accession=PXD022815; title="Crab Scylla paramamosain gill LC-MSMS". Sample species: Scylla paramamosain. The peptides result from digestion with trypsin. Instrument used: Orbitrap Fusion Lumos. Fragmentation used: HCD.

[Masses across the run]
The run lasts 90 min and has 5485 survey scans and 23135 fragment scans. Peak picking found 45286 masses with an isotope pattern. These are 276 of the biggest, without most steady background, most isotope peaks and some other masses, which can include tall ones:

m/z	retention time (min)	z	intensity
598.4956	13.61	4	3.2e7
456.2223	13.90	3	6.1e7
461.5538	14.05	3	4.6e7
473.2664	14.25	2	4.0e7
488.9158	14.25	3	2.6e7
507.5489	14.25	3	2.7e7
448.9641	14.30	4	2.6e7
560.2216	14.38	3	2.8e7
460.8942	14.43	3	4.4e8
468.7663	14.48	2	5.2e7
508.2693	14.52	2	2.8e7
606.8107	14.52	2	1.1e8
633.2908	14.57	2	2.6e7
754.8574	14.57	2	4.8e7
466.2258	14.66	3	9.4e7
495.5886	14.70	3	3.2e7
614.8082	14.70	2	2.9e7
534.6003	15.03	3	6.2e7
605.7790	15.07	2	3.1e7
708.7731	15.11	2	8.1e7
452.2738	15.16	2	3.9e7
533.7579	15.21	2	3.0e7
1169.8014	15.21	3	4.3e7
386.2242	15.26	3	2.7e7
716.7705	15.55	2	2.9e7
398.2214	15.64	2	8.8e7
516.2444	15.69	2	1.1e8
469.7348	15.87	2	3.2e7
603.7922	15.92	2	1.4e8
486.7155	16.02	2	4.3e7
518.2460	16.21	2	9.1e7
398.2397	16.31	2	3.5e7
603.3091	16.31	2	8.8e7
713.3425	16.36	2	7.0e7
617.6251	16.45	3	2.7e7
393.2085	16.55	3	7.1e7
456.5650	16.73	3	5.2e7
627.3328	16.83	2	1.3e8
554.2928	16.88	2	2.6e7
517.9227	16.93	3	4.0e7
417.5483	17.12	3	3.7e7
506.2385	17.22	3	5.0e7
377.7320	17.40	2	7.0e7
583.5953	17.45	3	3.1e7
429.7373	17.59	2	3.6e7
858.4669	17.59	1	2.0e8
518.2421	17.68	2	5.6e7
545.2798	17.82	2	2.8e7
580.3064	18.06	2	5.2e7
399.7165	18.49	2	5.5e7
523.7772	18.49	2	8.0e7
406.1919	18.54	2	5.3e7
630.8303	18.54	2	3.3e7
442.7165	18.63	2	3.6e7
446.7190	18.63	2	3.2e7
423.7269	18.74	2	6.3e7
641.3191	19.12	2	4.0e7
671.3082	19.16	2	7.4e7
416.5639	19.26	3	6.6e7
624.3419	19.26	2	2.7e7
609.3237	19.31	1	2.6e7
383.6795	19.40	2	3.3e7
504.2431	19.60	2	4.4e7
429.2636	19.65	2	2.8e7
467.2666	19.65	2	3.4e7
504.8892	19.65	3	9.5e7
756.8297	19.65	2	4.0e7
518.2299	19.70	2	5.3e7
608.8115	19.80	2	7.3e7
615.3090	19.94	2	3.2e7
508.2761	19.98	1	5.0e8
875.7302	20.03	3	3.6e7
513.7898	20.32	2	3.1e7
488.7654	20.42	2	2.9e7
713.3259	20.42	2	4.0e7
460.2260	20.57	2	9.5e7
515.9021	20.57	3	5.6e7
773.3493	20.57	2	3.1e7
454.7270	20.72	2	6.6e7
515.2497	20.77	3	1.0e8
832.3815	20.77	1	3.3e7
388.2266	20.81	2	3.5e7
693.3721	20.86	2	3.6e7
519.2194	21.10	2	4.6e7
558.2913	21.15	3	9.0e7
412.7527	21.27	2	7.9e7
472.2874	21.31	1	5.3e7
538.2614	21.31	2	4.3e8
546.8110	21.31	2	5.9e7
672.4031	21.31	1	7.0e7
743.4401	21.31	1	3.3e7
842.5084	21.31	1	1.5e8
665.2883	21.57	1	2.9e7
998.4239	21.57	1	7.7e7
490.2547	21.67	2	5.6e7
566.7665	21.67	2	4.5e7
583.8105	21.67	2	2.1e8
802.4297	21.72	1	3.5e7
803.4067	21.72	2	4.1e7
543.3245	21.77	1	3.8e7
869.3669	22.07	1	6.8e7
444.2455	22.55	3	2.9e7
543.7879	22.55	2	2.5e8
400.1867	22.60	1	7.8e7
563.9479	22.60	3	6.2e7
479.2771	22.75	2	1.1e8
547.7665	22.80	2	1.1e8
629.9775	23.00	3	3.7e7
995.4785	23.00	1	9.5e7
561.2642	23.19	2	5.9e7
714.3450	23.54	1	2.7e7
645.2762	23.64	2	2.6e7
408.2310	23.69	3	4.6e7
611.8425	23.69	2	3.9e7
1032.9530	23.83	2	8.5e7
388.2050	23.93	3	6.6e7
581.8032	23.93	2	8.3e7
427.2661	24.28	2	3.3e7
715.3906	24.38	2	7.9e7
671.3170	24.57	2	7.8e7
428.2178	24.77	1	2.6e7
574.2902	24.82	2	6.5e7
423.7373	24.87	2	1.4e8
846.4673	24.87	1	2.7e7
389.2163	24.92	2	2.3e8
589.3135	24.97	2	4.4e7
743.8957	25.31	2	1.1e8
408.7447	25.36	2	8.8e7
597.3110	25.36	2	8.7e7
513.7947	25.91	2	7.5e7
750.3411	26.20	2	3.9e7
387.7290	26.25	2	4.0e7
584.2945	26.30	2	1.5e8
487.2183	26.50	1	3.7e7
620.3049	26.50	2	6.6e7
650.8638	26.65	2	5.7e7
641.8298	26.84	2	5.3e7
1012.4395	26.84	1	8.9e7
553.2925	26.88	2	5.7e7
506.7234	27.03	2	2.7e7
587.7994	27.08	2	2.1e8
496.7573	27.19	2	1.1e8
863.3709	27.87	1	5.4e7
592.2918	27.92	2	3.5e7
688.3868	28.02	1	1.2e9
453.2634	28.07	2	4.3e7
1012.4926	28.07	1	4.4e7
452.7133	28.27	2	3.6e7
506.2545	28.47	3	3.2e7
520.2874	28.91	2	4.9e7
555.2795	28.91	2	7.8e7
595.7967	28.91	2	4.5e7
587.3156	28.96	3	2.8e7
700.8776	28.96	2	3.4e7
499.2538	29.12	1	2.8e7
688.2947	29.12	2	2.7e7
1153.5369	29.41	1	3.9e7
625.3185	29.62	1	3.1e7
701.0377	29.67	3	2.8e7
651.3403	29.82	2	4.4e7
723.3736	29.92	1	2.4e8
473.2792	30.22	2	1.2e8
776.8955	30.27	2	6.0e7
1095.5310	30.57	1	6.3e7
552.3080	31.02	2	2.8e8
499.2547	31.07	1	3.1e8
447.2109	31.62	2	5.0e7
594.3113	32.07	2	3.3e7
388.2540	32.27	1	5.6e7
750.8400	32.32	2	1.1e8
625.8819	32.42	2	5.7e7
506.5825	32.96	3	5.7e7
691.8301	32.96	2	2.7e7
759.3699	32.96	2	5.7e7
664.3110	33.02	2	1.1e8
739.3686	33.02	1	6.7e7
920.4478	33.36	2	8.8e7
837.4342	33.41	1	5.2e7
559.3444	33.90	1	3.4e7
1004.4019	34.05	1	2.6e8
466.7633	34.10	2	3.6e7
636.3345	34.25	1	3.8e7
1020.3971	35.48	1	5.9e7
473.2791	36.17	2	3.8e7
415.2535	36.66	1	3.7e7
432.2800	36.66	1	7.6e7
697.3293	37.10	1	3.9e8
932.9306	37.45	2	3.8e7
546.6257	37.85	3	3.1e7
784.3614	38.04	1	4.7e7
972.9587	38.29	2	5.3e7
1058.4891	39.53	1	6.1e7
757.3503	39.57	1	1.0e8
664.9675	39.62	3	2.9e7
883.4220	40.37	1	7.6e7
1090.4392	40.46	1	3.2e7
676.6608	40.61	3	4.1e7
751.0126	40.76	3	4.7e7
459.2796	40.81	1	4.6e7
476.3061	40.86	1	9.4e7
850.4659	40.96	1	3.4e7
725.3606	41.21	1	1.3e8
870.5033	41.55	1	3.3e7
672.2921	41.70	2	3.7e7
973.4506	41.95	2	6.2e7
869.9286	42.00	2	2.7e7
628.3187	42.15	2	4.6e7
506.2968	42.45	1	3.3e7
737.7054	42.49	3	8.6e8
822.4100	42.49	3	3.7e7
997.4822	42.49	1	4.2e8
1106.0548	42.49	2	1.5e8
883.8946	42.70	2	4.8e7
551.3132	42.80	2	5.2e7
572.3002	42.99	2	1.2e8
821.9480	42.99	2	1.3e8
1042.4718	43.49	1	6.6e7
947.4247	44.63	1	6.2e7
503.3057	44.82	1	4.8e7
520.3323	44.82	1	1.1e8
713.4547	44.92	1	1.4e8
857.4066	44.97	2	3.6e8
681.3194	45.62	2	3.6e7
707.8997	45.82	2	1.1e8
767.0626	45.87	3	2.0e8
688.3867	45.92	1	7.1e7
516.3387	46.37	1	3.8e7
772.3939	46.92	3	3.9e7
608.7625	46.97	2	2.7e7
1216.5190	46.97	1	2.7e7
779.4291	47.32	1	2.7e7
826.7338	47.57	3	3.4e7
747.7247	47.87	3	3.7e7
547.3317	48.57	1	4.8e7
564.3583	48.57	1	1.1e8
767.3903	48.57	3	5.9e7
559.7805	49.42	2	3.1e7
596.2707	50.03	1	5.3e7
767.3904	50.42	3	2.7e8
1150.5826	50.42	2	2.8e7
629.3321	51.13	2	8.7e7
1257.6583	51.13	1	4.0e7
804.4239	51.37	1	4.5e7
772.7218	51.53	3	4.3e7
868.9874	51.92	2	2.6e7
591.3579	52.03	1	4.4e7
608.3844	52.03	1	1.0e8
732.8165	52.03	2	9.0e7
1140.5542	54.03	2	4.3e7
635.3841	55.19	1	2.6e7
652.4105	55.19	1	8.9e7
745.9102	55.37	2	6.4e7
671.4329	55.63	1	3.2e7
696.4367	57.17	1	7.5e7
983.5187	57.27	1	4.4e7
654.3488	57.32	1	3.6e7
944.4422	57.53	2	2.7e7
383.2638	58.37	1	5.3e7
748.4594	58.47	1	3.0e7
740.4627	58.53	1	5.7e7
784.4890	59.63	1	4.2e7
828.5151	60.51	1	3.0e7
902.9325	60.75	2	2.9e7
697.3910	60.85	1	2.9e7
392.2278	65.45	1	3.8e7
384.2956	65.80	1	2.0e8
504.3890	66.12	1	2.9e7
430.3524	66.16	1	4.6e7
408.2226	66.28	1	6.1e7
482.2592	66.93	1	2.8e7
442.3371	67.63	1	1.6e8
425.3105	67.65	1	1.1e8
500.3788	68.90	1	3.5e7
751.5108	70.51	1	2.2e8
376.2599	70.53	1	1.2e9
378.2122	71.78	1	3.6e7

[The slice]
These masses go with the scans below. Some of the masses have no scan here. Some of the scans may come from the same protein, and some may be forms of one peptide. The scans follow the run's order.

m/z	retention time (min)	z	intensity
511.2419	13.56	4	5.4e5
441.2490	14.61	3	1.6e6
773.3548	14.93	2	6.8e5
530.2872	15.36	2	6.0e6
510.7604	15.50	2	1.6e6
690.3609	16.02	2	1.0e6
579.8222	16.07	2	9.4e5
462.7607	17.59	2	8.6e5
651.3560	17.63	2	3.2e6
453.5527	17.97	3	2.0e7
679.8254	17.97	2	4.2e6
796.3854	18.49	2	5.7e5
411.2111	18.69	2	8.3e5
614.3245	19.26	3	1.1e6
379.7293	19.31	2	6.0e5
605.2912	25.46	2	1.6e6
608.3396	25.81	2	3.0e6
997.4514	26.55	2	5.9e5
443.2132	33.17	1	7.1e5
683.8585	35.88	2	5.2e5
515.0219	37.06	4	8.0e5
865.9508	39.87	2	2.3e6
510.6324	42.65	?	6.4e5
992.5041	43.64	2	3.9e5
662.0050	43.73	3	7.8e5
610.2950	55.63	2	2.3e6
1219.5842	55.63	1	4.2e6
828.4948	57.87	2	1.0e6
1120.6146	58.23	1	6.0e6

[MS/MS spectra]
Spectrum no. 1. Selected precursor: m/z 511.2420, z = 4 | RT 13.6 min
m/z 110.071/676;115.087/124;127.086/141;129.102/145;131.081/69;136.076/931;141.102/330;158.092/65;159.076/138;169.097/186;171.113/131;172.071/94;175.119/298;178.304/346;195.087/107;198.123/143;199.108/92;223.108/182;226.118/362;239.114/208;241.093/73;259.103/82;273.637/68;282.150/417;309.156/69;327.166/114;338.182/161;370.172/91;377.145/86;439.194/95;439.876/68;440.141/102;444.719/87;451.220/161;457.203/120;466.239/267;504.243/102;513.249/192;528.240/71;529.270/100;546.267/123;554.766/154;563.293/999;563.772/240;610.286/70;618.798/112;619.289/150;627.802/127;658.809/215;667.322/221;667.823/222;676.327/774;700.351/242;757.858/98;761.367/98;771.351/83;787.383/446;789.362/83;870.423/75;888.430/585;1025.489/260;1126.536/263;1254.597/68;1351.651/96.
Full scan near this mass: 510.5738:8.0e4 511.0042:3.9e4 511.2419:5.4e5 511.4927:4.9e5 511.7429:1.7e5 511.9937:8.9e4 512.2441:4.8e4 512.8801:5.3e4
Assignments: imm. H = 110.071; int TG-CO = 131.081; imm. Y = 136.076; a2 = 141.102; y1-NH3 = 158.092; int TG = 159.076; b2 = 169.097; int PT-CO = 171.113; int GN = 172.071; y1 = 175.119; int PQ-CO = 198.123; int PT = 199.108; int PQ = 226.118; int TH = 239.114; int GNS-H2O = 241.093; int GNS = 259.103; y4-NH3²⁺ = 273.637; y4²⁺ = 282.150; b4-H2O = 309.156; b4 = 327.166; y2 = 338.182; int PTGN = 370.172; y7²⁺ = 444.719; y11³⁺ = 451.220; int PTGNS = 457.203; y3 = 466.239; y8-H2O²⁺ = 504.243; y8²⁺ = 513.249; b6 = 528.240; y4-NH3 = 546.267; y9-H2O²⁺ = 554.766; y4 = 563.293; y9²⁺ = 563.772; y10-H2O²⁺ = 618.798; y10²⁺ = 627.802; y11-H2O²⁺ = 667.322; y11-H2O²⁺ iso1 = 667.823; y11²⁺ = 676.327; y5 = 700.351; y12²⁺ = 757.858; y6 = 787.383; y7-H2O = 870.423; y7 = 888.430; y8 = 1025.489; y9 = 1126.536; y10 = 1254.597; y11 = 1351.651
Peptide call: APTGNSYPQTHTSHPQYR
Match probability: 99%
Protein: EGF-like domain-containing protein (O3P69_020382, A0AAW0TPR6)

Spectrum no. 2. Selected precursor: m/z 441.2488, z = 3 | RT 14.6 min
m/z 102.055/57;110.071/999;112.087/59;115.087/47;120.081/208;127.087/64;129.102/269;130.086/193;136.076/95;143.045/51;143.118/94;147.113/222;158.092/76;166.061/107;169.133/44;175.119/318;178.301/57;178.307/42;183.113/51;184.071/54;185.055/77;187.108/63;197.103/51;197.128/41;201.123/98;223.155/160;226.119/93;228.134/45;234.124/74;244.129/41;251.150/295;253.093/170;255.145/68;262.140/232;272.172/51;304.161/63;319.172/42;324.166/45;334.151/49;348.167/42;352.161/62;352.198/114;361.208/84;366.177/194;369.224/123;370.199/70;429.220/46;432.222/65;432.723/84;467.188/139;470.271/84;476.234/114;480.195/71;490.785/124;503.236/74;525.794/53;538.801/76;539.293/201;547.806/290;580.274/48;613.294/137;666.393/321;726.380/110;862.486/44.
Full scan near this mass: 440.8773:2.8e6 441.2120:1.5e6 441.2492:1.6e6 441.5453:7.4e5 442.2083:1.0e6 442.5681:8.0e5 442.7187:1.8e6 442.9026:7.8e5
Assignments: imm. R-NH3 = 112.087; y1-NH3 = 158.092; y1 = 175.119; b3 = 228.134; y2-NH3 = 255.145; y2 = 272.172; b4-H2O = 324.166; y3-NH3 = 352.198; y3 = 369.224; int NTGR = 429.220; y4 = 470.271; y9²⁺ = 490.785; y10-H2O²⁺ = 538.801; y10-NH3²⁺ = 539.293; y10²⁺ = 547.806; y6 = 666.393; y8-NH3 = 862.486
Peptide call: GGLNTGRPVTPPR
Match probability: 99%
Protein: Serine/threonine-protein phosphatase (O3P69_012977, A0AAW0TTT3)

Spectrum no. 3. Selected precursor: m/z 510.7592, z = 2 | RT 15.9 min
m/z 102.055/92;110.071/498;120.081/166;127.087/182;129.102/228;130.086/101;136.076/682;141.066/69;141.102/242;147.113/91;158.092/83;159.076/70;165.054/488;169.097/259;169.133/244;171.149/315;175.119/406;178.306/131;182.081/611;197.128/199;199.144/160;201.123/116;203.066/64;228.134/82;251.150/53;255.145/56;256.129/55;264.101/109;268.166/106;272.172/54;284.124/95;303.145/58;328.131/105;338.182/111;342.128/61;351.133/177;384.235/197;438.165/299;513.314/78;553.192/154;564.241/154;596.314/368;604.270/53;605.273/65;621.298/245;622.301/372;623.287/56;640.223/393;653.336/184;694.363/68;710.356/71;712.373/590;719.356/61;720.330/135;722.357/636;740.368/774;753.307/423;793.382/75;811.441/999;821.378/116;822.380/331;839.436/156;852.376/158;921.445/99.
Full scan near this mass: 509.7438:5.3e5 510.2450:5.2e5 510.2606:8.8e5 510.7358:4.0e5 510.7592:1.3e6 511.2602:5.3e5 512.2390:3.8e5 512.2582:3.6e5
Assignments: imm. Y = 136.076; y1 = 182.081; b2 = 228.134; b3 = 384.235; b5 = 596.314; b6 = 653.336; a7 = 712.373; b7-H2O = 722.357; b7 = 740.368; y7 = 793.382; a8 = 811.441; b8 = 839.436; y8 = 921.445
Peptide call: VQRPDGSVY
Match probability: 99%
Protein: Calponin-homology (CH) domain-containing protein (O3P69_019218, A0AAW0SWZ8)

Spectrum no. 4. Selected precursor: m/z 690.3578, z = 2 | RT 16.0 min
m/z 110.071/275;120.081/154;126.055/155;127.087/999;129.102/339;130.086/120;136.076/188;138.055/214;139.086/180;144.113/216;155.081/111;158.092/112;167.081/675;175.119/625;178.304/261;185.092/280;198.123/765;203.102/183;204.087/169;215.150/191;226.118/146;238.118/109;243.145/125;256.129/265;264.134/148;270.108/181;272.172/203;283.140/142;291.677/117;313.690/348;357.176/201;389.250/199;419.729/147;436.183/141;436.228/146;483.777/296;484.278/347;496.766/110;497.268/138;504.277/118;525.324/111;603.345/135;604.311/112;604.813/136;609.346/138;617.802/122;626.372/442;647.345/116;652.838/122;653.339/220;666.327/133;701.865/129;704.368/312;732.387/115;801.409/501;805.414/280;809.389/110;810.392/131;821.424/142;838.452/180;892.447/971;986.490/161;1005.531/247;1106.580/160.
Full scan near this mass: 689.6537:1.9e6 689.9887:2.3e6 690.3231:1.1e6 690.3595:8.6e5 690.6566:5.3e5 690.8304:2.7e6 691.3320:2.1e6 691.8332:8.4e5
Assignments: y1-NH3 = 158.092; y1 = 175.119; b2-H2O = 185.092; b2 = 203.102; b3-H2O = 256.129; b4-H2O = 357.176; y7 = 647.345; y8 = 704.368; y9 = 805.414; y10 = 892.447; y11 = 1005.531; y12 = 1106.580
Peptide call: TTATISTGGSSVAAR
Match probability: 99%
Protein: Calponin-homology (CH) domain-containing protein (O3P69_019218, A0AAW0SWZ8)

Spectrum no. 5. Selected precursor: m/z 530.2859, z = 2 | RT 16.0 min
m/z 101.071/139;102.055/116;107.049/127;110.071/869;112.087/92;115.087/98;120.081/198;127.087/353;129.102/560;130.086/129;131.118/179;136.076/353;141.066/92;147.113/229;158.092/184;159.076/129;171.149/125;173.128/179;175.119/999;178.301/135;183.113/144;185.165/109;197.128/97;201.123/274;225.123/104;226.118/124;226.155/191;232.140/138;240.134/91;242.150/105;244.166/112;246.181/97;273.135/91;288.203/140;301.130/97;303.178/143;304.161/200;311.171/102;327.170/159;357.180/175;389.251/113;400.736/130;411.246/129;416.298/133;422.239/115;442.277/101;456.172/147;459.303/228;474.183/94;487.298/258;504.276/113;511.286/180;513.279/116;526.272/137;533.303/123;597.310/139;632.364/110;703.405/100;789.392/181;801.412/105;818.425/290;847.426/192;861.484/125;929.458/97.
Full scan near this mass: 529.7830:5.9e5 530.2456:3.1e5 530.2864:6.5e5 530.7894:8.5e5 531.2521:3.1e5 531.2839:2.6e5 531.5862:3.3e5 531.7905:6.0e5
Assignments: imm. Q = 101.071; imm. E = 102.055; y1-H2O = 129.102; y1-NH3 = 130.086; y1 = 147.113; b2-NH3 = 225.123; b2 = 242.150; y2 = 246.181; b3 = 357.180; y6 = 632.364; y7 = 703.405; y8 = 818.425; y9-NH3 = 929.458
Peptide call: IQDAGTEVVK
Match probability: 90%
Protein: Malate dehydrogenase, mitochondrial (O3P69_005965, A0AAW0U470)

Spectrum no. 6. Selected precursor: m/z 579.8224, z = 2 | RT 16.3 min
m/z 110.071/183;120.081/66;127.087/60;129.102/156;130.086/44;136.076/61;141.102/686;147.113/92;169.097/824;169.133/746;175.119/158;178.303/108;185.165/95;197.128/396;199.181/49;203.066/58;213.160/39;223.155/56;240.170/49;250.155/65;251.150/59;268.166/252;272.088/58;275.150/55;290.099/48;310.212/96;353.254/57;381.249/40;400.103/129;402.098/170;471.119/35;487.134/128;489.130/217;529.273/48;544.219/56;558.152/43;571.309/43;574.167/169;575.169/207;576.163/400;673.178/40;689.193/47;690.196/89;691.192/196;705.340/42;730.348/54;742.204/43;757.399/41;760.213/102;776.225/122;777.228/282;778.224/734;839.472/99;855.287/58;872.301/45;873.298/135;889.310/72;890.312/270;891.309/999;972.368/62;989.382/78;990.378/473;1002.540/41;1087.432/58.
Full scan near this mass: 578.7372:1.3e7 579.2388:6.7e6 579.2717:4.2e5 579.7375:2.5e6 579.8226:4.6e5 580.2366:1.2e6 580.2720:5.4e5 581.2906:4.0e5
Assignments: imm. Y = 136.076; y1 = 175.119; precursor-NH3²⁺ = 571.309; b7 = 757.399; y8 = 839.472; y9 = 1002.540
Peptide call: RYPSPVGINR
Match probability: 70%
Protein: EGF-like domain-containing protein (O3P69_020382, A0AAW0TPR6), if the peptide is right

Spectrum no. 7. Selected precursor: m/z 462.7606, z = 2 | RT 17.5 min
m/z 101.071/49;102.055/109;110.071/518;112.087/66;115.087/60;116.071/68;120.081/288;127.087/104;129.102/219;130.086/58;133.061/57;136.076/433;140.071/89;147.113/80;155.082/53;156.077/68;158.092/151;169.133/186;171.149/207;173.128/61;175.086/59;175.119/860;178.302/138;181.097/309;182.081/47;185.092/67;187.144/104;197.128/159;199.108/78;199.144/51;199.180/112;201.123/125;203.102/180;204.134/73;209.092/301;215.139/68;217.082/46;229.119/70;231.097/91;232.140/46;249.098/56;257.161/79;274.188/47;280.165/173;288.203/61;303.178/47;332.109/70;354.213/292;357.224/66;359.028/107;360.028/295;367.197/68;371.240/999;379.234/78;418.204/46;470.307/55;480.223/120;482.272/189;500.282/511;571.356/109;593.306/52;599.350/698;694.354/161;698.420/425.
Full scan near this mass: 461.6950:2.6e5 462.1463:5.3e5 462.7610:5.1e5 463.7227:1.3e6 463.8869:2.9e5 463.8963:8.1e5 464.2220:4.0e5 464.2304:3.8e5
Assignments: a1 = 102.055; imm. R-NH3 = 112.087; y1-NH3 = 158.092; int PV-CO = 169.133; int VV-CO = 171.149; y1 = 175.119; int PV = 197.128; a2 = 199.108; int VV = 199.144; int VE-CO = 201.123; b2-H2O = 209.092; int VE = 229.119; y2-NH3 = 257.161; y2 = 274.188; y3-NH3 = 354.213; y3 = 371.240; y4-H2O = 482.272; y4 = 500.282; y5 = 599.350; y6 = 698.420
Peptide call: EPVVEPVR
Match probability: 99%
Protein: Calponin-homology (CH) domain-containing protein (O3P69_019218, A0AAW0SWZ8)

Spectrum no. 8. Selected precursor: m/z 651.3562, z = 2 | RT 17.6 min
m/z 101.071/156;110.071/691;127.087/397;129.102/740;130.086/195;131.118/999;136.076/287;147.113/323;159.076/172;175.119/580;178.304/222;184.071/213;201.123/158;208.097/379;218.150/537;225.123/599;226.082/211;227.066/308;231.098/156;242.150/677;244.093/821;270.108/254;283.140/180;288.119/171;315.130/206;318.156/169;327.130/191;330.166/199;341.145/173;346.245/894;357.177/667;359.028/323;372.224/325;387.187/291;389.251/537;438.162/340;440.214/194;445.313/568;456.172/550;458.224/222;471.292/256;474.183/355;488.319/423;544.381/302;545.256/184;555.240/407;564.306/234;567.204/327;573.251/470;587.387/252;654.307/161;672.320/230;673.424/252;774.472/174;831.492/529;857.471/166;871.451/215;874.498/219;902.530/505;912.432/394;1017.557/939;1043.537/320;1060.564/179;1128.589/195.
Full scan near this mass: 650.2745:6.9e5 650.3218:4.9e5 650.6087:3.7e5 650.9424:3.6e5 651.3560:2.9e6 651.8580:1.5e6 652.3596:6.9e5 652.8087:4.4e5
Assignments: none
Peptide call: unknown

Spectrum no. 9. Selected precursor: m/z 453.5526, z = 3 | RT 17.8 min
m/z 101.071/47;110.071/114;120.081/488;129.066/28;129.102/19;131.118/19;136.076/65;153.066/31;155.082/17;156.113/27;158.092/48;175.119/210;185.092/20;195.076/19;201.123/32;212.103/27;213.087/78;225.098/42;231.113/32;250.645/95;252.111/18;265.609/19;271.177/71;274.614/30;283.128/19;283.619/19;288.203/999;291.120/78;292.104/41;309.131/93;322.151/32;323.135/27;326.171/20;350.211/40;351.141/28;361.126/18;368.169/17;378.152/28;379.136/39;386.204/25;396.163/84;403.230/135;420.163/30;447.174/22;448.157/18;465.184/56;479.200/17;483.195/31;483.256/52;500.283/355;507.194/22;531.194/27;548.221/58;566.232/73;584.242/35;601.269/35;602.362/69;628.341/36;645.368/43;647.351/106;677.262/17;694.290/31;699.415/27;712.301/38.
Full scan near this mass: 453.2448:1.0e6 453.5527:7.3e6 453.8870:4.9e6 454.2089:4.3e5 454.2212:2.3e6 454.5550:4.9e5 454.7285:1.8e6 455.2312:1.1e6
Assignments: imm. Q = 101.071; imm. H = 110.071; imm. F = 120.081; y1-NH3 = 158.092; y1 = 175.119; int PD-CO = 185.092; int PD = 213.087; int HS = 225.098; y4²⁺ = 250.645; int NH = 252.111; y2-NH3 = 271.177; b6-H2O²⁺ = 283.619; y2 = 288.203; b3-H2O = 291.120; b3-NH3 = 292.104; b3 = 309.131; int PDL = 326.171; a4 = 368.169; b4-H2O = 378.152; b4-NH3 = 379.136; y3-NH3 = 386.204; b4 = 396.163; y3 = 403.230; b5-H2O = 465.184; b5 = 483.195; y4-NH3 = 483.256; y4 = 500.283; b6-H2O = 566.232; b6 = 584.242; y5 = 647.351; b7-H2O = 694.290; b7 = 712.301
Peptide call: GNHSSTQFPDLR
Match probability: 99%
Protein: Malate dehydrogenase (O3P69_013232, A0AAW0TZ56)

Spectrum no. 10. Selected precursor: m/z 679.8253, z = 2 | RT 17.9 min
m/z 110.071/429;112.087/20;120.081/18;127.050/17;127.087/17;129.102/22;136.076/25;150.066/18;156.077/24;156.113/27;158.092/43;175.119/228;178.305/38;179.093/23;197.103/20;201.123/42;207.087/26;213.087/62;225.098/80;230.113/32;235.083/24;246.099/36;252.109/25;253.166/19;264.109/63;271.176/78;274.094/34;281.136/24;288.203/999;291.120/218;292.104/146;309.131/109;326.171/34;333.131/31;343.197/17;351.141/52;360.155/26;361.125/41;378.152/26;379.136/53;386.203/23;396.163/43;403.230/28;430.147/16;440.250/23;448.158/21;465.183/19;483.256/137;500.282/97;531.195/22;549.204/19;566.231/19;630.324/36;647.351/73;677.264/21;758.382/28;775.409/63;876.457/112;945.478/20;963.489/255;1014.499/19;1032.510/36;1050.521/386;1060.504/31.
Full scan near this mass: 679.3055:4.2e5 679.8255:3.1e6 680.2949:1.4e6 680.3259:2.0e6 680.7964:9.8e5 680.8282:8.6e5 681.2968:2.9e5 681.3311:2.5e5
The same neutral mass as scan 9, at another charge and at about the same time. The peaks in common include that scan's b3, b4, y1, y2, y3, y4 and y5.
Assignments: imm. H = 110.071; imm. R-NH3 = 112.087; imm. F = 120.081; y1-NH3 = 158.092; y1 = 175.119; int HS-CO = 197.103; int HS-H2O = 207.087; int PD = 213.087; int HS = 225.098; int TQ = 230.113; int NH = 252.109; y2-NH3 = 271.176; a3 = 281.136; y2 = 288.203; b3-H2O = 291.120; b3-NH3 = 292.104; b3 = 309.131; int PDL = 326.171; int FPD = 360.155; b4-H2O = 378.152; b4-NH3 = 379.136; y3-NH3 = 386.203; b4 = 396.163; y3 = 403.230; b5-H2O = 465.183; y4-NH3 = 483.256; y4 = 500.282; b6-H2O = 566.231; y5-NH3 = 630.324; y5 = 647.351; y6-NH3 = 758.382; y6 = 775.409; y7 = 876.457; y8-H2O = 945.478; y8 = 963.489; y9-H2O = 1032.510; y9 = 1050.521
Peptide call: GNHSSTQFPDLR
Match probability: 99%
Protein: Malate dehydrogenase (O3P69_013232, A0AAW0TZ56)

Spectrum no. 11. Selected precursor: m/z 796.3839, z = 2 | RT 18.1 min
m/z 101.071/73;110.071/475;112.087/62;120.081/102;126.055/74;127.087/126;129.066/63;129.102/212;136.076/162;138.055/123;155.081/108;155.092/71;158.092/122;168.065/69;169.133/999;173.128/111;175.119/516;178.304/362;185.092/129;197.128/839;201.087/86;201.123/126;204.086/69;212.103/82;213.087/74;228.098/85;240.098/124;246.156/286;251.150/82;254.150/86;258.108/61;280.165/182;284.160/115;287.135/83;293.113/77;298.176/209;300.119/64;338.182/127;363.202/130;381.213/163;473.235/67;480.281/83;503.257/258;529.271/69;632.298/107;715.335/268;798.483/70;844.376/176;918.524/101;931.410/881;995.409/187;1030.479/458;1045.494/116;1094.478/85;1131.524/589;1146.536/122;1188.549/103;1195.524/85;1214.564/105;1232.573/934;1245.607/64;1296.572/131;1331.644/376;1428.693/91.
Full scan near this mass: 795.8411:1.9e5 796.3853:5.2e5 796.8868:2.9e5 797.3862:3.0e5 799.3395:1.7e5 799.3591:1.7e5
Assignments: imm. Q = 101.071; imm. R-NH3 = 112.087; y1-NH3 = 158.092; a2 = 169.133; y1 = 175.119; b2 = 197.128; y2 = 246.156; int PVT-H2O = 280.165; int PVT = 298.176; b5-H2O = 480.281; y4 = 503.257; y5 = 632.298; y6-CH4SO = 715.335; y7-CH4SO = 844.376; y8-CH4SO = 931.410; y8 = 995.409; y9-CH4SO = 1030.479; y9 = 1094.478; y10-CH4SO = 1131.524; y10 = 1195.524; y11-CH4SO = 1232.573; y11 = 1296.572; y12-CH4SO = 1331.644; y13-CH4SO = 1428.693
Peptide call: VPVTTVSEM(+15.99)EQEAR
Match probability: 99%
Protein: Tyrosinase copper-binding domain-containing protein (O3P69_020255, A0AAW0TNJ4)

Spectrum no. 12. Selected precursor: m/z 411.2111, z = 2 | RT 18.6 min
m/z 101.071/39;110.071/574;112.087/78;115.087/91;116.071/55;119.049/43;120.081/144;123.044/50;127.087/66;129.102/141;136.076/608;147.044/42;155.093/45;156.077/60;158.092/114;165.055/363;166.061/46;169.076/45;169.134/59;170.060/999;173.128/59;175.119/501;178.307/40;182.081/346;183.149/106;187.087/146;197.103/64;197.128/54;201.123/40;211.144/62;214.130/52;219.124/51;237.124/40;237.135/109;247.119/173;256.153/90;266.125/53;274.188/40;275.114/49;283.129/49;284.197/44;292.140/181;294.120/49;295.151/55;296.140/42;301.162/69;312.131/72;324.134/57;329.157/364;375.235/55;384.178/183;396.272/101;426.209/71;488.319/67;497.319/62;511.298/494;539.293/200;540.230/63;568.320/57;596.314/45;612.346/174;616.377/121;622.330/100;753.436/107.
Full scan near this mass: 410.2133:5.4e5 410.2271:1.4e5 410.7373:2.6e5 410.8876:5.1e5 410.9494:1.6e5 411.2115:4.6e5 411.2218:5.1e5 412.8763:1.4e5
Assignments: imm. R-NH3 = 112.087; imm. Y = 136.076; y1 = 182.081; b2-NH3 = 237.135; y2 = 283.129; b4 = 426.209; a5 = 511.298; b5 = 539.293; b6-H2O = 622.330
Peptide call: RPDGITY
Match probability: 35%
Protein: Calponin-homology (CH) domain-containing protein (O3P69_019218, A0AAW0SWZ8), if the peptide is right

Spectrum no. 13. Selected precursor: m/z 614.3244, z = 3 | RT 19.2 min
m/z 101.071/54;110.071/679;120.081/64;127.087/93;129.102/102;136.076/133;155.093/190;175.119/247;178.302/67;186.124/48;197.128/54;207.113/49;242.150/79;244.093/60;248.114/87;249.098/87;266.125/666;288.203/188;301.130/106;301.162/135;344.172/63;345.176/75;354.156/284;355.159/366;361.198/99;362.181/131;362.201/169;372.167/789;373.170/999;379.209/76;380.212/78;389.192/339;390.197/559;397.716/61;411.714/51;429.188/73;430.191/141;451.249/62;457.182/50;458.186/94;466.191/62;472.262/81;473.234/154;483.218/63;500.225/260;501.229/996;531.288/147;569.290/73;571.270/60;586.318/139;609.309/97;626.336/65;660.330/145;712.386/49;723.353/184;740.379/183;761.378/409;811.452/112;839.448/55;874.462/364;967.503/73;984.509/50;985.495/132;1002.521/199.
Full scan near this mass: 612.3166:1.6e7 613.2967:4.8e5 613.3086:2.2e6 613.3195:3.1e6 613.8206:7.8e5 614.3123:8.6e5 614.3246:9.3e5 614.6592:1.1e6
Assignments: imm. Q = 101.071; y1 = 175.119; y2 = 288.203; b3 = 301.162; b7-NH3²⁺ = 362.181; b8-NH3²⁺ = 411.714; y4 = 531.288; b6-NH3 = 609.309; b6 = 626.336; y5 = 660.330; a7 = 712.386; b7-NH3 = 723.353; b7 = 740.379; y6 = 761.378; a8 = 811.452; b8 = 839.448; y7 = 874.462; b9 = 967.503; y8-H2O = 984.509; y8-NH3 = 985.495; y8 = 1002.521
Peptide call: GSRPGK(+43.01)NVQLTENEIR
Match probability: 90%
Protein: Serine/threonine-protein phosphatase (O3P69_012977, A0AAW0TTT3)

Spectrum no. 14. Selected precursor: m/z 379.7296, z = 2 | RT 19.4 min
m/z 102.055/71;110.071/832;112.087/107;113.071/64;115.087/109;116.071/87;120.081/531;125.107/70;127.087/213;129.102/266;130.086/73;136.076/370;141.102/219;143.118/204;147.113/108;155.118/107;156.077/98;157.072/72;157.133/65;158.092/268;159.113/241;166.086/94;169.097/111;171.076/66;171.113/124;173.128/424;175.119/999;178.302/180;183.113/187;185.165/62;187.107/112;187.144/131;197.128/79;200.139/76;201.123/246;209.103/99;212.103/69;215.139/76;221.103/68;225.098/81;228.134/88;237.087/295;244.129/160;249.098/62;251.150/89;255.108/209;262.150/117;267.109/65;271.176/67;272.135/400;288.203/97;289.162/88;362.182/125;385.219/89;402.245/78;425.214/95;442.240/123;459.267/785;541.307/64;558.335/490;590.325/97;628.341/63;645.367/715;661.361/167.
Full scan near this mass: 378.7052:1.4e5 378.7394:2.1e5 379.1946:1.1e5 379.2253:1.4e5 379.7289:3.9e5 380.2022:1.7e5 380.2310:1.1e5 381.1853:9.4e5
Assignments: imm. R-NH3 = 112.087; int GL-CO = 143.118; y1-NH3 = 158.092; int SV-CO = 159.113; int SV-H2O = 169.097; int GL = 171.113; a2 = 173.128; y1 = 175.119; b2-H2O = 183.113; int SV = 187.107; int LN-CO = 200.139; b2 = 201.123; int LN = 228.134; int SVG = 244.129; y2-NH3 = 272.135; y2 = 289.162; y3-NH3 = 385.219; y3 = 402.245; y4-NH3 = 442.240; y4 = 459.267; y5-NH3 = 541.307; y5 = 558.335; y6-NH3 = 628.341; y6 = 645.367
Peptide call: LSVGLNR
Match probability: 98%
Protein: Tyrosinase copper-binding domain-containing protein (O3P69_020255, A0AAW0TNJ4)

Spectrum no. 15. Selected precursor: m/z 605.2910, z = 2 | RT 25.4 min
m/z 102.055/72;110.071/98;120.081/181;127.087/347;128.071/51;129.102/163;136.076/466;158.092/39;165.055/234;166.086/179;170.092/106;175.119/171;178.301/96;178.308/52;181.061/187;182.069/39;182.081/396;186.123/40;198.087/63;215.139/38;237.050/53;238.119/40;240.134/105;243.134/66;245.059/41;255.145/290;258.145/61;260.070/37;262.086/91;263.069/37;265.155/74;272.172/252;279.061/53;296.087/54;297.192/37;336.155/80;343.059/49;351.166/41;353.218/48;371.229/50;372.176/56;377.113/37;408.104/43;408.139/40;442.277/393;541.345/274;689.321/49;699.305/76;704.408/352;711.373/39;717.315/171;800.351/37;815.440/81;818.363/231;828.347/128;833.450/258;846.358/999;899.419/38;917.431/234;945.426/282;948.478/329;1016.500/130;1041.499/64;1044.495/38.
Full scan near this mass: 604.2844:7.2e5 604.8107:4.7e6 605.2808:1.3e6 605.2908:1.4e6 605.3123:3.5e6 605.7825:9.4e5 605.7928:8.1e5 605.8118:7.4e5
Assignments: a1 = 102.055; imm. F = 120.081; y1 = 166.086; y2 = 265.155; a6 = 689.321; b6-H2O = 699.305; b6 = 717.315; a7 = 818.363; b7-H2O = 828.347; b7 = 846.358; a8 = 917.431; b8 = 945.426; a9 = 1016.500; b9 = 1044.495
Peptide call: ESNRTEEVVF
Match probability: 65%
Protein: Triosephosphate isomerase (A0A1L5YRA2), if the peptide is right

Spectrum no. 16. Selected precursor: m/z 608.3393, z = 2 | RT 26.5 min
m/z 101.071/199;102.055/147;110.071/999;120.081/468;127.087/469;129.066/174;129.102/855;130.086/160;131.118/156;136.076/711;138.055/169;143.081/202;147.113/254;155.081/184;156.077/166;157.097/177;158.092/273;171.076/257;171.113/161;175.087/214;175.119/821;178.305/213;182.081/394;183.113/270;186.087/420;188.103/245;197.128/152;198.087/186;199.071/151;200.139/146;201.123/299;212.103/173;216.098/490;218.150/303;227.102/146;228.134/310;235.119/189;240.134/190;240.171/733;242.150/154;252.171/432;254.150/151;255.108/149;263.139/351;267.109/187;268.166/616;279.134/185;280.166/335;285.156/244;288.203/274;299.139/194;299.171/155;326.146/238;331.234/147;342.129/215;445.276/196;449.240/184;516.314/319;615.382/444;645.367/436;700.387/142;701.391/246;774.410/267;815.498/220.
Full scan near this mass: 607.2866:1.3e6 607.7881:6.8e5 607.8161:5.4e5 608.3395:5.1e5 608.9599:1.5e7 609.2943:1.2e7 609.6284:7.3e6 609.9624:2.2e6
Assignments: y1-H2O = 129.102; y1-NH3 = 130.086; y1 = 147.113; a2 = 188.103; b2-H2O = 198.087; b2-NH3 = 199.071; y2-H2O = 200.139; y2-NH3 = 201.123; b2 = 216.098; y2 = 218.150; y3 = 331.234; y4 = 445.276; y5 = 516.314; y6 = 615.382; y8 = 815.498
Peptide call: NTNASIVANLAK
Match probability: 99%
Protein: Malate dehydrogenase, mitochondrial (O3P69_005965, A0AAW0U470)

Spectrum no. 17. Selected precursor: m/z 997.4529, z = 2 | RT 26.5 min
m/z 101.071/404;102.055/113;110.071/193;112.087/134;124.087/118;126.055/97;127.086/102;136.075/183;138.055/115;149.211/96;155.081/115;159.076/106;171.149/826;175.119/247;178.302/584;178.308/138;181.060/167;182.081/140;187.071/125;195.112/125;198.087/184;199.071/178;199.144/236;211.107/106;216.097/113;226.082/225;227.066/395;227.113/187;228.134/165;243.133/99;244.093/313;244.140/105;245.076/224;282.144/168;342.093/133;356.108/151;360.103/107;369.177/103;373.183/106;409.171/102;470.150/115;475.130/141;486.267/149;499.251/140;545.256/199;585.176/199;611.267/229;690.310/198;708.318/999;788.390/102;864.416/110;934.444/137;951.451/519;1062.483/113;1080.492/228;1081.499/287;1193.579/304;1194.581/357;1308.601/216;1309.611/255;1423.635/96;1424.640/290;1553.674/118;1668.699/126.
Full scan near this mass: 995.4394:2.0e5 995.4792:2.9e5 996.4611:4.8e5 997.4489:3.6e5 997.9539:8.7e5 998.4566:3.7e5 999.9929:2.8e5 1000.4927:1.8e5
Assignments: imm. Q = 101.071; imm. E = 102.055; imm. R-NH3 = 112.087; imm. Y = 136.075; a2 = 171.149; y1 = 182.081; b2 = 199.144; int PPS = 282.144; int DED-H2O = 342.093; int DED = 360.103; int PPSS = 369.177; int ESR = 373.183; y4-H2O = 409.171; int DEDD = 475.130; int LESR = 486.267; y6 = 611.267; y7-H2O = 690.310; y7 = 708.318; y8 = 864.416; y9 = 951.451; y10-H2O = 1062.483; y10 = 1080.492; y10 iso1 = 1081.499; y11 = 1193.579; y11 iso1 = 1194.581; y12 = 1308.601; y12 iso1 = 1309.611; y13 = 1423.635
Peptide call: VVQDEDDLESRPPSSGTY
Match probability: 99%
Protein: EGF-like domain-containing protein (O3P69_020382, A0AAW0TPR6)

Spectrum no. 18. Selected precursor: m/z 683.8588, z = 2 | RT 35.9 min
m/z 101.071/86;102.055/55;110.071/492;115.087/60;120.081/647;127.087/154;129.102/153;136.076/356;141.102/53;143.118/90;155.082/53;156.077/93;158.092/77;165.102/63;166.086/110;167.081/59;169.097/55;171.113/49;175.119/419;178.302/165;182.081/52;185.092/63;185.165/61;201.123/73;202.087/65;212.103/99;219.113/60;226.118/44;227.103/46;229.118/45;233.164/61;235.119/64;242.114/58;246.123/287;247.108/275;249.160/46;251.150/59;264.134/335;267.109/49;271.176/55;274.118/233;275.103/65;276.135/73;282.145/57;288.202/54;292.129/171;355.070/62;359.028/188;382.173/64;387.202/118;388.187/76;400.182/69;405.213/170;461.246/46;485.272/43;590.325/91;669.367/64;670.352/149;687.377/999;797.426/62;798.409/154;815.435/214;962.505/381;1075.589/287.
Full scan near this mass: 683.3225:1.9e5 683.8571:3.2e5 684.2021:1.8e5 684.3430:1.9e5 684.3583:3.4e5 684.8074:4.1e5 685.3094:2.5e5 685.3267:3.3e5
Assignments: a1 = 101.071; imm. F = 120.081; int PG-CO = 127.087; imm. Y = 136.076; int PG = 155.082; y1-NH3 = 158.092; y1 = 175.119; int QP = 226.118; int PGS = 242.114; a2 = 264.134; y2-NH3 = 271.176; b2-H2O = 274.118; b2-NH3 = 275.103; int FQ = 276.135; y2 = 288.202; b2 = 292.129; b3-H2O = 387.202; b3-NH3 = 388.187; int PGSSA = 400.182; b3 = 405.213; y6 = 590.325; y7-H2O = 669.367; y7-NH3 = 670.352; y7 = 687.377; y8-H2O = 797.426; y8-NH3 = 798.409; y8 = 815.435; y9 = 962.505; y10 = 1075.589
Peptide call: QYLFQPGSSALR
Match probability: 99%
Protein: CUB domain-containing protein (O3P69_018270, A0AAW0TJV7)

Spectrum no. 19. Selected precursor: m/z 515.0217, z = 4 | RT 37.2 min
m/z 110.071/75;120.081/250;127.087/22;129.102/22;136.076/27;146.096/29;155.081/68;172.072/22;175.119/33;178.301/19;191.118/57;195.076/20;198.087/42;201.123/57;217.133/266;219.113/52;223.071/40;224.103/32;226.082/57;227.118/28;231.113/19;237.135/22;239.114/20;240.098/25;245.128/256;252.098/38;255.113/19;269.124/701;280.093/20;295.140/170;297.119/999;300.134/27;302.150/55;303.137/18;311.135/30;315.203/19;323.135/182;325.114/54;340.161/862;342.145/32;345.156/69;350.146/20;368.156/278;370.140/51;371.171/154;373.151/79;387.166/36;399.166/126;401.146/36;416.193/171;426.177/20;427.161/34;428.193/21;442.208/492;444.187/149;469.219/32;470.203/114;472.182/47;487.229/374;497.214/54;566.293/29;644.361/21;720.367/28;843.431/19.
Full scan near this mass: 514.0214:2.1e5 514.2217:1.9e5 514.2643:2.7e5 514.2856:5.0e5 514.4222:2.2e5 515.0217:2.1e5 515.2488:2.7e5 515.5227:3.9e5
Assignments: imm. H = 110.071; y1-H2O = 129.102; a2 = 201.123; y3 = 315.203; b5 = 566.293; y6 = 644.361; b7 = 720.367
Peptide call: DIVHTPGVAADLSHIESPAK
Match probability: 30%
Protein: Malate dehydrogenase, mitochondrial (O3P69_005965, A0AAW0U470), if the peptide is right

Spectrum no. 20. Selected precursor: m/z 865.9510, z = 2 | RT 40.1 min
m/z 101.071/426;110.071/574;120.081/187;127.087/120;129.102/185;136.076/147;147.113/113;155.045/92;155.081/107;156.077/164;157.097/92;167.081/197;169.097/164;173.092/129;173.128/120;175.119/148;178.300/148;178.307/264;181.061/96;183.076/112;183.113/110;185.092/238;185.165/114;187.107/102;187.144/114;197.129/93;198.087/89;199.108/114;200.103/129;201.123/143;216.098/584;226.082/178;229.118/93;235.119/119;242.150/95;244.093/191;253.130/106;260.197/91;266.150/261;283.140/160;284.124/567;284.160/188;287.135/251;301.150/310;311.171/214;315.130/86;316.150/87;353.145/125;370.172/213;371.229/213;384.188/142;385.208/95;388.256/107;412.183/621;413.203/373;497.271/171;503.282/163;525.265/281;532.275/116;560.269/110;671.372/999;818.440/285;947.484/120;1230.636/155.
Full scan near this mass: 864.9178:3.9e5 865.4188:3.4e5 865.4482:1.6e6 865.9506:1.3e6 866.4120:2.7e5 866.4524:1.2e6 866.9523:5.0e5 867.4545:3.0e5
Assignments: imm. Q = 101.071; imm. F = 120.081; y1-H2O = 129.102; y1 = 147.113; a2 = 173.128; b2-H2O = 183.113; b2 = 201.123; y2 = 260.197; int PSV-H2O = 266.150; int QAT-H2O = 283.140; int PAD = 284.124; int PSV = 284.160; int SQA = 287.135; int QAT = 301.150; b3-H2O = 311.171; int ADQ = 315.130; int SVE = 316.150; y3-NH3 = 371.229; int TPSV = 385.208; y3 = 388.256; int PADQ = 412.183; int PSVE = 413.203; y4 = 503.282; int PADQL = 525.265; int PSVEF = 560.269; y6 = 671.372; y7 = 818.440; y8 = 947.484; y11 = 1230.636
Peptide call: ISQATPSVEFPADQLK
Match probability: 99%
Protein: Malate dehydrogenase, mitochondrial (O3P69_005965, A0AAW0U470)

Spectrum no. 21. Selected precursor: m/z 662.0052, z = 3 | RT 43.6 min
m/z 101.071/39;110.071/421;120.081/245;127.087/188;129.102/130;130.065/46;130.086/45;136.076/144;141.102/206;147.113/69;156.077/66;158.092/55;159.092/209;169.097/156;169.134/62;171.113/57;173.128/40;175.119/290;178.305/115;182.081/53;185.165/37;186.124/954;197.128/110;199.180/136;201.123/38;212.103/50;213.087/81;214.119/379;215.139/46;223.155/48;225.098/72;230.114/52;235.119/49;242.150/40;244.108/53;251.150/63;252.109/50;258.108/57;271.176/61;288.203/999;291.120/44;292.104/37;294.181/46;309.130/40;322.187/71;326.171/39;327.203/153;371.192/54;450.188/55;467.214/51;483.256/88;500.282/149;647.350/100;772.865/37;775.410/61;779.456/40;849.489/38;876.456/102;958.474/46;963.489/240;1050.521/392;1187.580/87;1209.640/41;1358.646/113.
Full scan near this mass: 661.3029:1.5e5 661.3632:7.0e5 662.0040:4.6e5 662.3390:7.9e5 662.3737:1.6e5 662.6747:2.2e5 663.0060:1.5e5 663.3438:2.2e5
Against scan 10, the neutral mass is about 625.36 Da heavier. Recurring here: that scan's y1, y2, y4, y5, y6, y7, y8 and y9.
Assignments: imm. Q = 101.071; imm. H = 110.071; imm. F = 120.081; y1-NH3 = 158.092; imm. W = 159.092; y1 = 175.119; a2 = 186.124; int TQ-H2O = 212.103; int PD = 213.087; b2 = 214.119; int HS = 225.098; int TQ = 230.114; int WG = 244.108; int NH = 252.109; y2-NH3 = 271.176; y2 = 288.203; int GNH = 309.130; int PDL = 326.171; b3 = 327.203; y4-NH3 = 483.256; y4 = 500.282; y5 = 647.350; y13²⁺ = 772.865; y6 = 775.410; y7 = 876.456; y8 = 963.489; y9 = 1050.521; y10 = 1187.580; y12 = 1358.646
Peptide call: NVIIWGNHSSTQFPDLR
Match probability: 99%
Protein: Malate dehydrogenase (O3P69_013232, A0AAW0TZ56)

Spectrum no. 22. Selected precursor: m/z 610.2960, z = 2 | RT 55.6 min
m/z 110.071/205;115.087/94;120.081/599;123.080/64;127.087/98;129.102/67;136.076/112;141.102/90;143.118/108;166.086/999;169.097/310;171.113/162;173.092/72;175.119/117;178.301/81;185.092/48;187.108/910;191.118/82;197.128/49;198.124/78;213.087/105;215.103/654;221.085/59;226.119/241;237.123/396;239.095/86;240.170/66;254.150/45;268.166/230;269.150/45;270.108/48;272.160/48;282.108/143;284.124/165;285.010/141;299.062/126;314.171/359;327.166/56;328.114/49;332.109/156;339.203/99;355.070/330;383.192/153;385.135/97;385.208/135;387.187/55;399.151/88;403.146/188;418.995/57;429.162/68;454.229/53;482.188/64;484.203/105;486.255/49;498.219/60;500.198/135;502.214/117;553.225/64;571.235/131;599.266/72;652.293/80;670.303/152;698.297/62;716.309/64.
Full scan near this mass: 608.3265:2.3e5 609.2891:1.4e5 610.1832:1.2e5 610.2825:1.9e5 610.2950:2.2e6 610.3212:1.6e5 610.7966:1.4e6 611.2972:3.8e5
Assignments: imm. F = 120.081; int PA-CO = 141.102; int VA-CO = 143.118; y1 = 166.086; int PA = 169.097; int VA = 171.113; int AT = 173.092; int DP-CO = 185.092; a2 = 187.108; int DP = 213.087; b2 = 215.103; y2 = 237.123; int VAT-H2O = 254.150; int PAV = 268.166; int VAT = 272.160; int DPA = 284.124; b3 = 314.171; int DDP = 328.114; int TDD = 332.109; int PAVA = 339.203; int DPAV = 383.192; b4 = 385.208; int VATD = 387.187; int DDPA = 399.151; int ATDD = 403.146; int TDDP = 429.162; b5 = 486.255; b7-H2O = 698.297; b7 = 716.309
Peptide call: DVVATDDPAVAF
Match probability: 99%
Protein: Malate dehydrogenase (O3P69_013232, A0AAW0TZ56)

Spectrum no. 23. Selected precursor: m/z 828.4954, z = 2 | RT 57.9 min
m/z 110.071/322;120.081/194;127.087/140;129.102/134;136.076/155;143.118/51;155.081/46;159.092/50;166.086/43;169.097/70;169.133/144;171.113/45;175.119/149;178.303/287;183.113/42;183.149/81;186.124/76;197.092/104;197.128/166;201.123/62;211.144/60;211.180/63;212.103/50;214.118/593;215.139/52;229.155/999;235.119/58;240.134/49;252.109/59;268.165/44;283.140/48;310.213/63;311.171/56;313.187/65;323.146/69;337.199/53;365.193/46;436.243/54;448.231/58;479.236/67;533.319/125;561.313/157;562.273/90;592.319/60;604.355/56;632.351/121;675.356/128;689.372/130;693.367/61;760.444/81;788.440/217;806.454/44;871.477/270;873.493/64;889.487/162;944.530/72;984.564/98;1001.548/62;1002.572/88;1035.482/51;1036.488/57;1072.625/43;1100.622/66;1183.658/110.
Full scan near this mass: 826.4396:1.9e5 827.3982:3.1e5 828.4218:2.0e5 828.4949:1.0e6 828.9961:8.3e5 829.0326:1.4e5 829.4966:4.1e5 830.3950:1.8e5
Assignments: imm. H = 110.071; a2 = 186.124; b2-NH3 = 197.092; y2-H2O = 211.144; b2 = 214.118; y2 = 229.155; int GGH = 252.109; int PVI = 310.213; int NVP = 311.171; b3 = 313.187; int GGHA = 323.146; int IGGH = 365.193; int PVIGGH = 561.313; b9 = 873.493; b10 = 944.530; b11 = 1001.548; a12 = 1072.625; b12 = 1100.622; b13-H2O = 1183.658
Peptide call: VNVPVIGGHAGVTIIPL
Match probability: 90%
Protein: Malate dehydrogenase, mitochondrial (O3P69_005965, A0AAW0U470)

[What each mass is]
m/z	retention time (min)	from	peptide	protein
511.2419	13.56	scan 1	APTGNSYPQTHTSHPQYR	EGF-like domain-containing protein (A0AAW0TPR6)
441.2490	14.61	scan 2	GGLNTGRPVTPPR	Serine/threonine-protein phosphatase (A0AAW0TTT3)
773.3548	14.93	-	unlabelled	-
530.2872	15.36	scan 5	IQDAGTEVVK	Malate dehydrogenase, mitochondrial (A0AAW0U470)
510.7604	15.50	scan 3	VQRPDGSVY	Calponin-homology (CH) domain-containing protein (A0AAW0SWZ8)
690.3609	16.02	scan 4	TTATISTGGSSVAAR	Calponin-homology (CH) domain-containing protein (A0AAW0SWZ8)
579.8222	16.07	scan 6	RYPSPVGINR (uncertain)	EGF-like domain-containing protein (A0AAW0TPR6), if the peptide is right
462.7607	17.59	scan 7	EPVVEPVR	Calponin-homology (CH) domain-containing protein (A0AAW0SWZ8)
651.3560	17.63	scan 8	unlabelled	-
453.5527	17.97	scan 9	GNHSSTQFPDLR	Malate dehydrogenase (A0AAW0TZ56)
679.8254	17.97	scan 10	GNHSSTQFPDLR	Malate dehydrogenase (A0AAW0TZ56)
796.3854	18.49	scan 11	VPVTTVSEM(+15.99)EQEAR	Tyrosinase copper-binding domain-containing protein (A0AAW0TNJ4)
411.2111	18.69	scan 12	RPDGITY (only a guess)	Calponin-homology (CH) domain-containing protein (A0AAW0SWZ8), if the peptide is right
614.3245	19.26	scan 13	GSRPGK(+43.01)NVQLTENEIR	Serine/threonine-protein phosphatase (A0AAW0TTT3)
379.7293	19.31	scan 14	LSVGLNR	Tyrosinase copper-binding domain-containing protein (A0AAW0TNJ4)
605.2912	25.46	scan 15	ESNRTEEVVF (uncertain)	Triosephosphate isomerase (A0A1L5YRA2), if the peptide is right
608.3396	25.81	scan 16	NTNASIVANLAK	Malate dehydrogenase, mitochondrial (A0AAW0U470)
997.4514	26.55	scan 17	VVQDEDDLESRPPSSGTY	EGF-like domain-containing protein (A0AAW0TPR6)
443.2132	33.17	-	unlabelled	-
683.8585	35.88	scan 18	QYLFQPGSSALR	CUB domain-containing protein (A0AAW0TJV7)
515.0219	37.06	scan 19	DIVHTPGVAADLSHIESPAK (only a guess)	Malate dehydrogenase, mitochondrial (A0AAW0U470), if the peptide is right
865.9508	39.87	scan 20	ISQATPSVEFPADQLK	Malate dehydrogenase, mitochondrial (A0AAW0U470)
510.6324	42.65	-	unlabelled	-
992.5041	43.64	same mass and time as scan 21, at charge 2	NVIIWGNHSSTQFPDLR	Malate dehydrogenase (A0AAW0TZ56)
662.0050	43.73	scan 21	NVIIWGNHSSTQFPDLR	Malate dehydrogenase (A0AAW0TZ56)
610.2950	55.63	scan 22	DVVATDDPAVAF	Malate dehydrogenase (A0AAW0TZ56)
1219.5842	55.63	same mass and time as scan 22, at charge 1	DVVATDDPAVAF	Malate dehydrogenase (A0AAW0TZ56)
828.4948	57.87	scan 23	VNVPVIGGHAGVTIIPL	Malate dehydrogenase, mitochondrial (A0AAW0U470)
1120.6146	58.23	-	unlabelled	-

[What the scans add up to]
- Scans 1 and 17: 2 peptides of EGF-like domain-containing protein (O3P69_020382, A0AAW0TPR6). These scans cover residues 122-139 and 325-342 of its 1316 residues. Scan 6 may belong here too.
- Scans 2 and 13: 2 peptides of Serine/threonine-protein phosphatase (O3P69_012977, A0AAW0TTT3). These scans cover residues 21-36 and 307-319 of its 329 residues.
- Scans 3, 4 and 7: 3 peptides of Calponin-homology (CH) domain-containing protein (O3P69_019218, A0AAW0SWZ8). These scans cover residues 866-874, 1967-1981 and 2426-2433 of its 3357 residues. Scan 12 may belong here too.
- Scans 5, 16, 20 and 23: 4 peptides of Malate dehydrogenase, mitochondrial (O3P69_005965, A0AAW0U470). These scans cover residues 118-129, 194-226 and 232-241 of its 412 residues. Scan 19 may belong here too.
- Scans 9, 10, 21 and 22: 3 peptides of Malate dehydrogenase (O3P69_013232, A0AAW0TZ56). These scans cover residues 67-78 and 180-196 of its 332 residues.
- Scans 11 and 14: 2 peptides of Tyrosinase copper-binding domain-containing protein (O3P69_020255, A0AAW0TNJ4). These scans cover residues 188-201 and 280-286 of its 730 residues.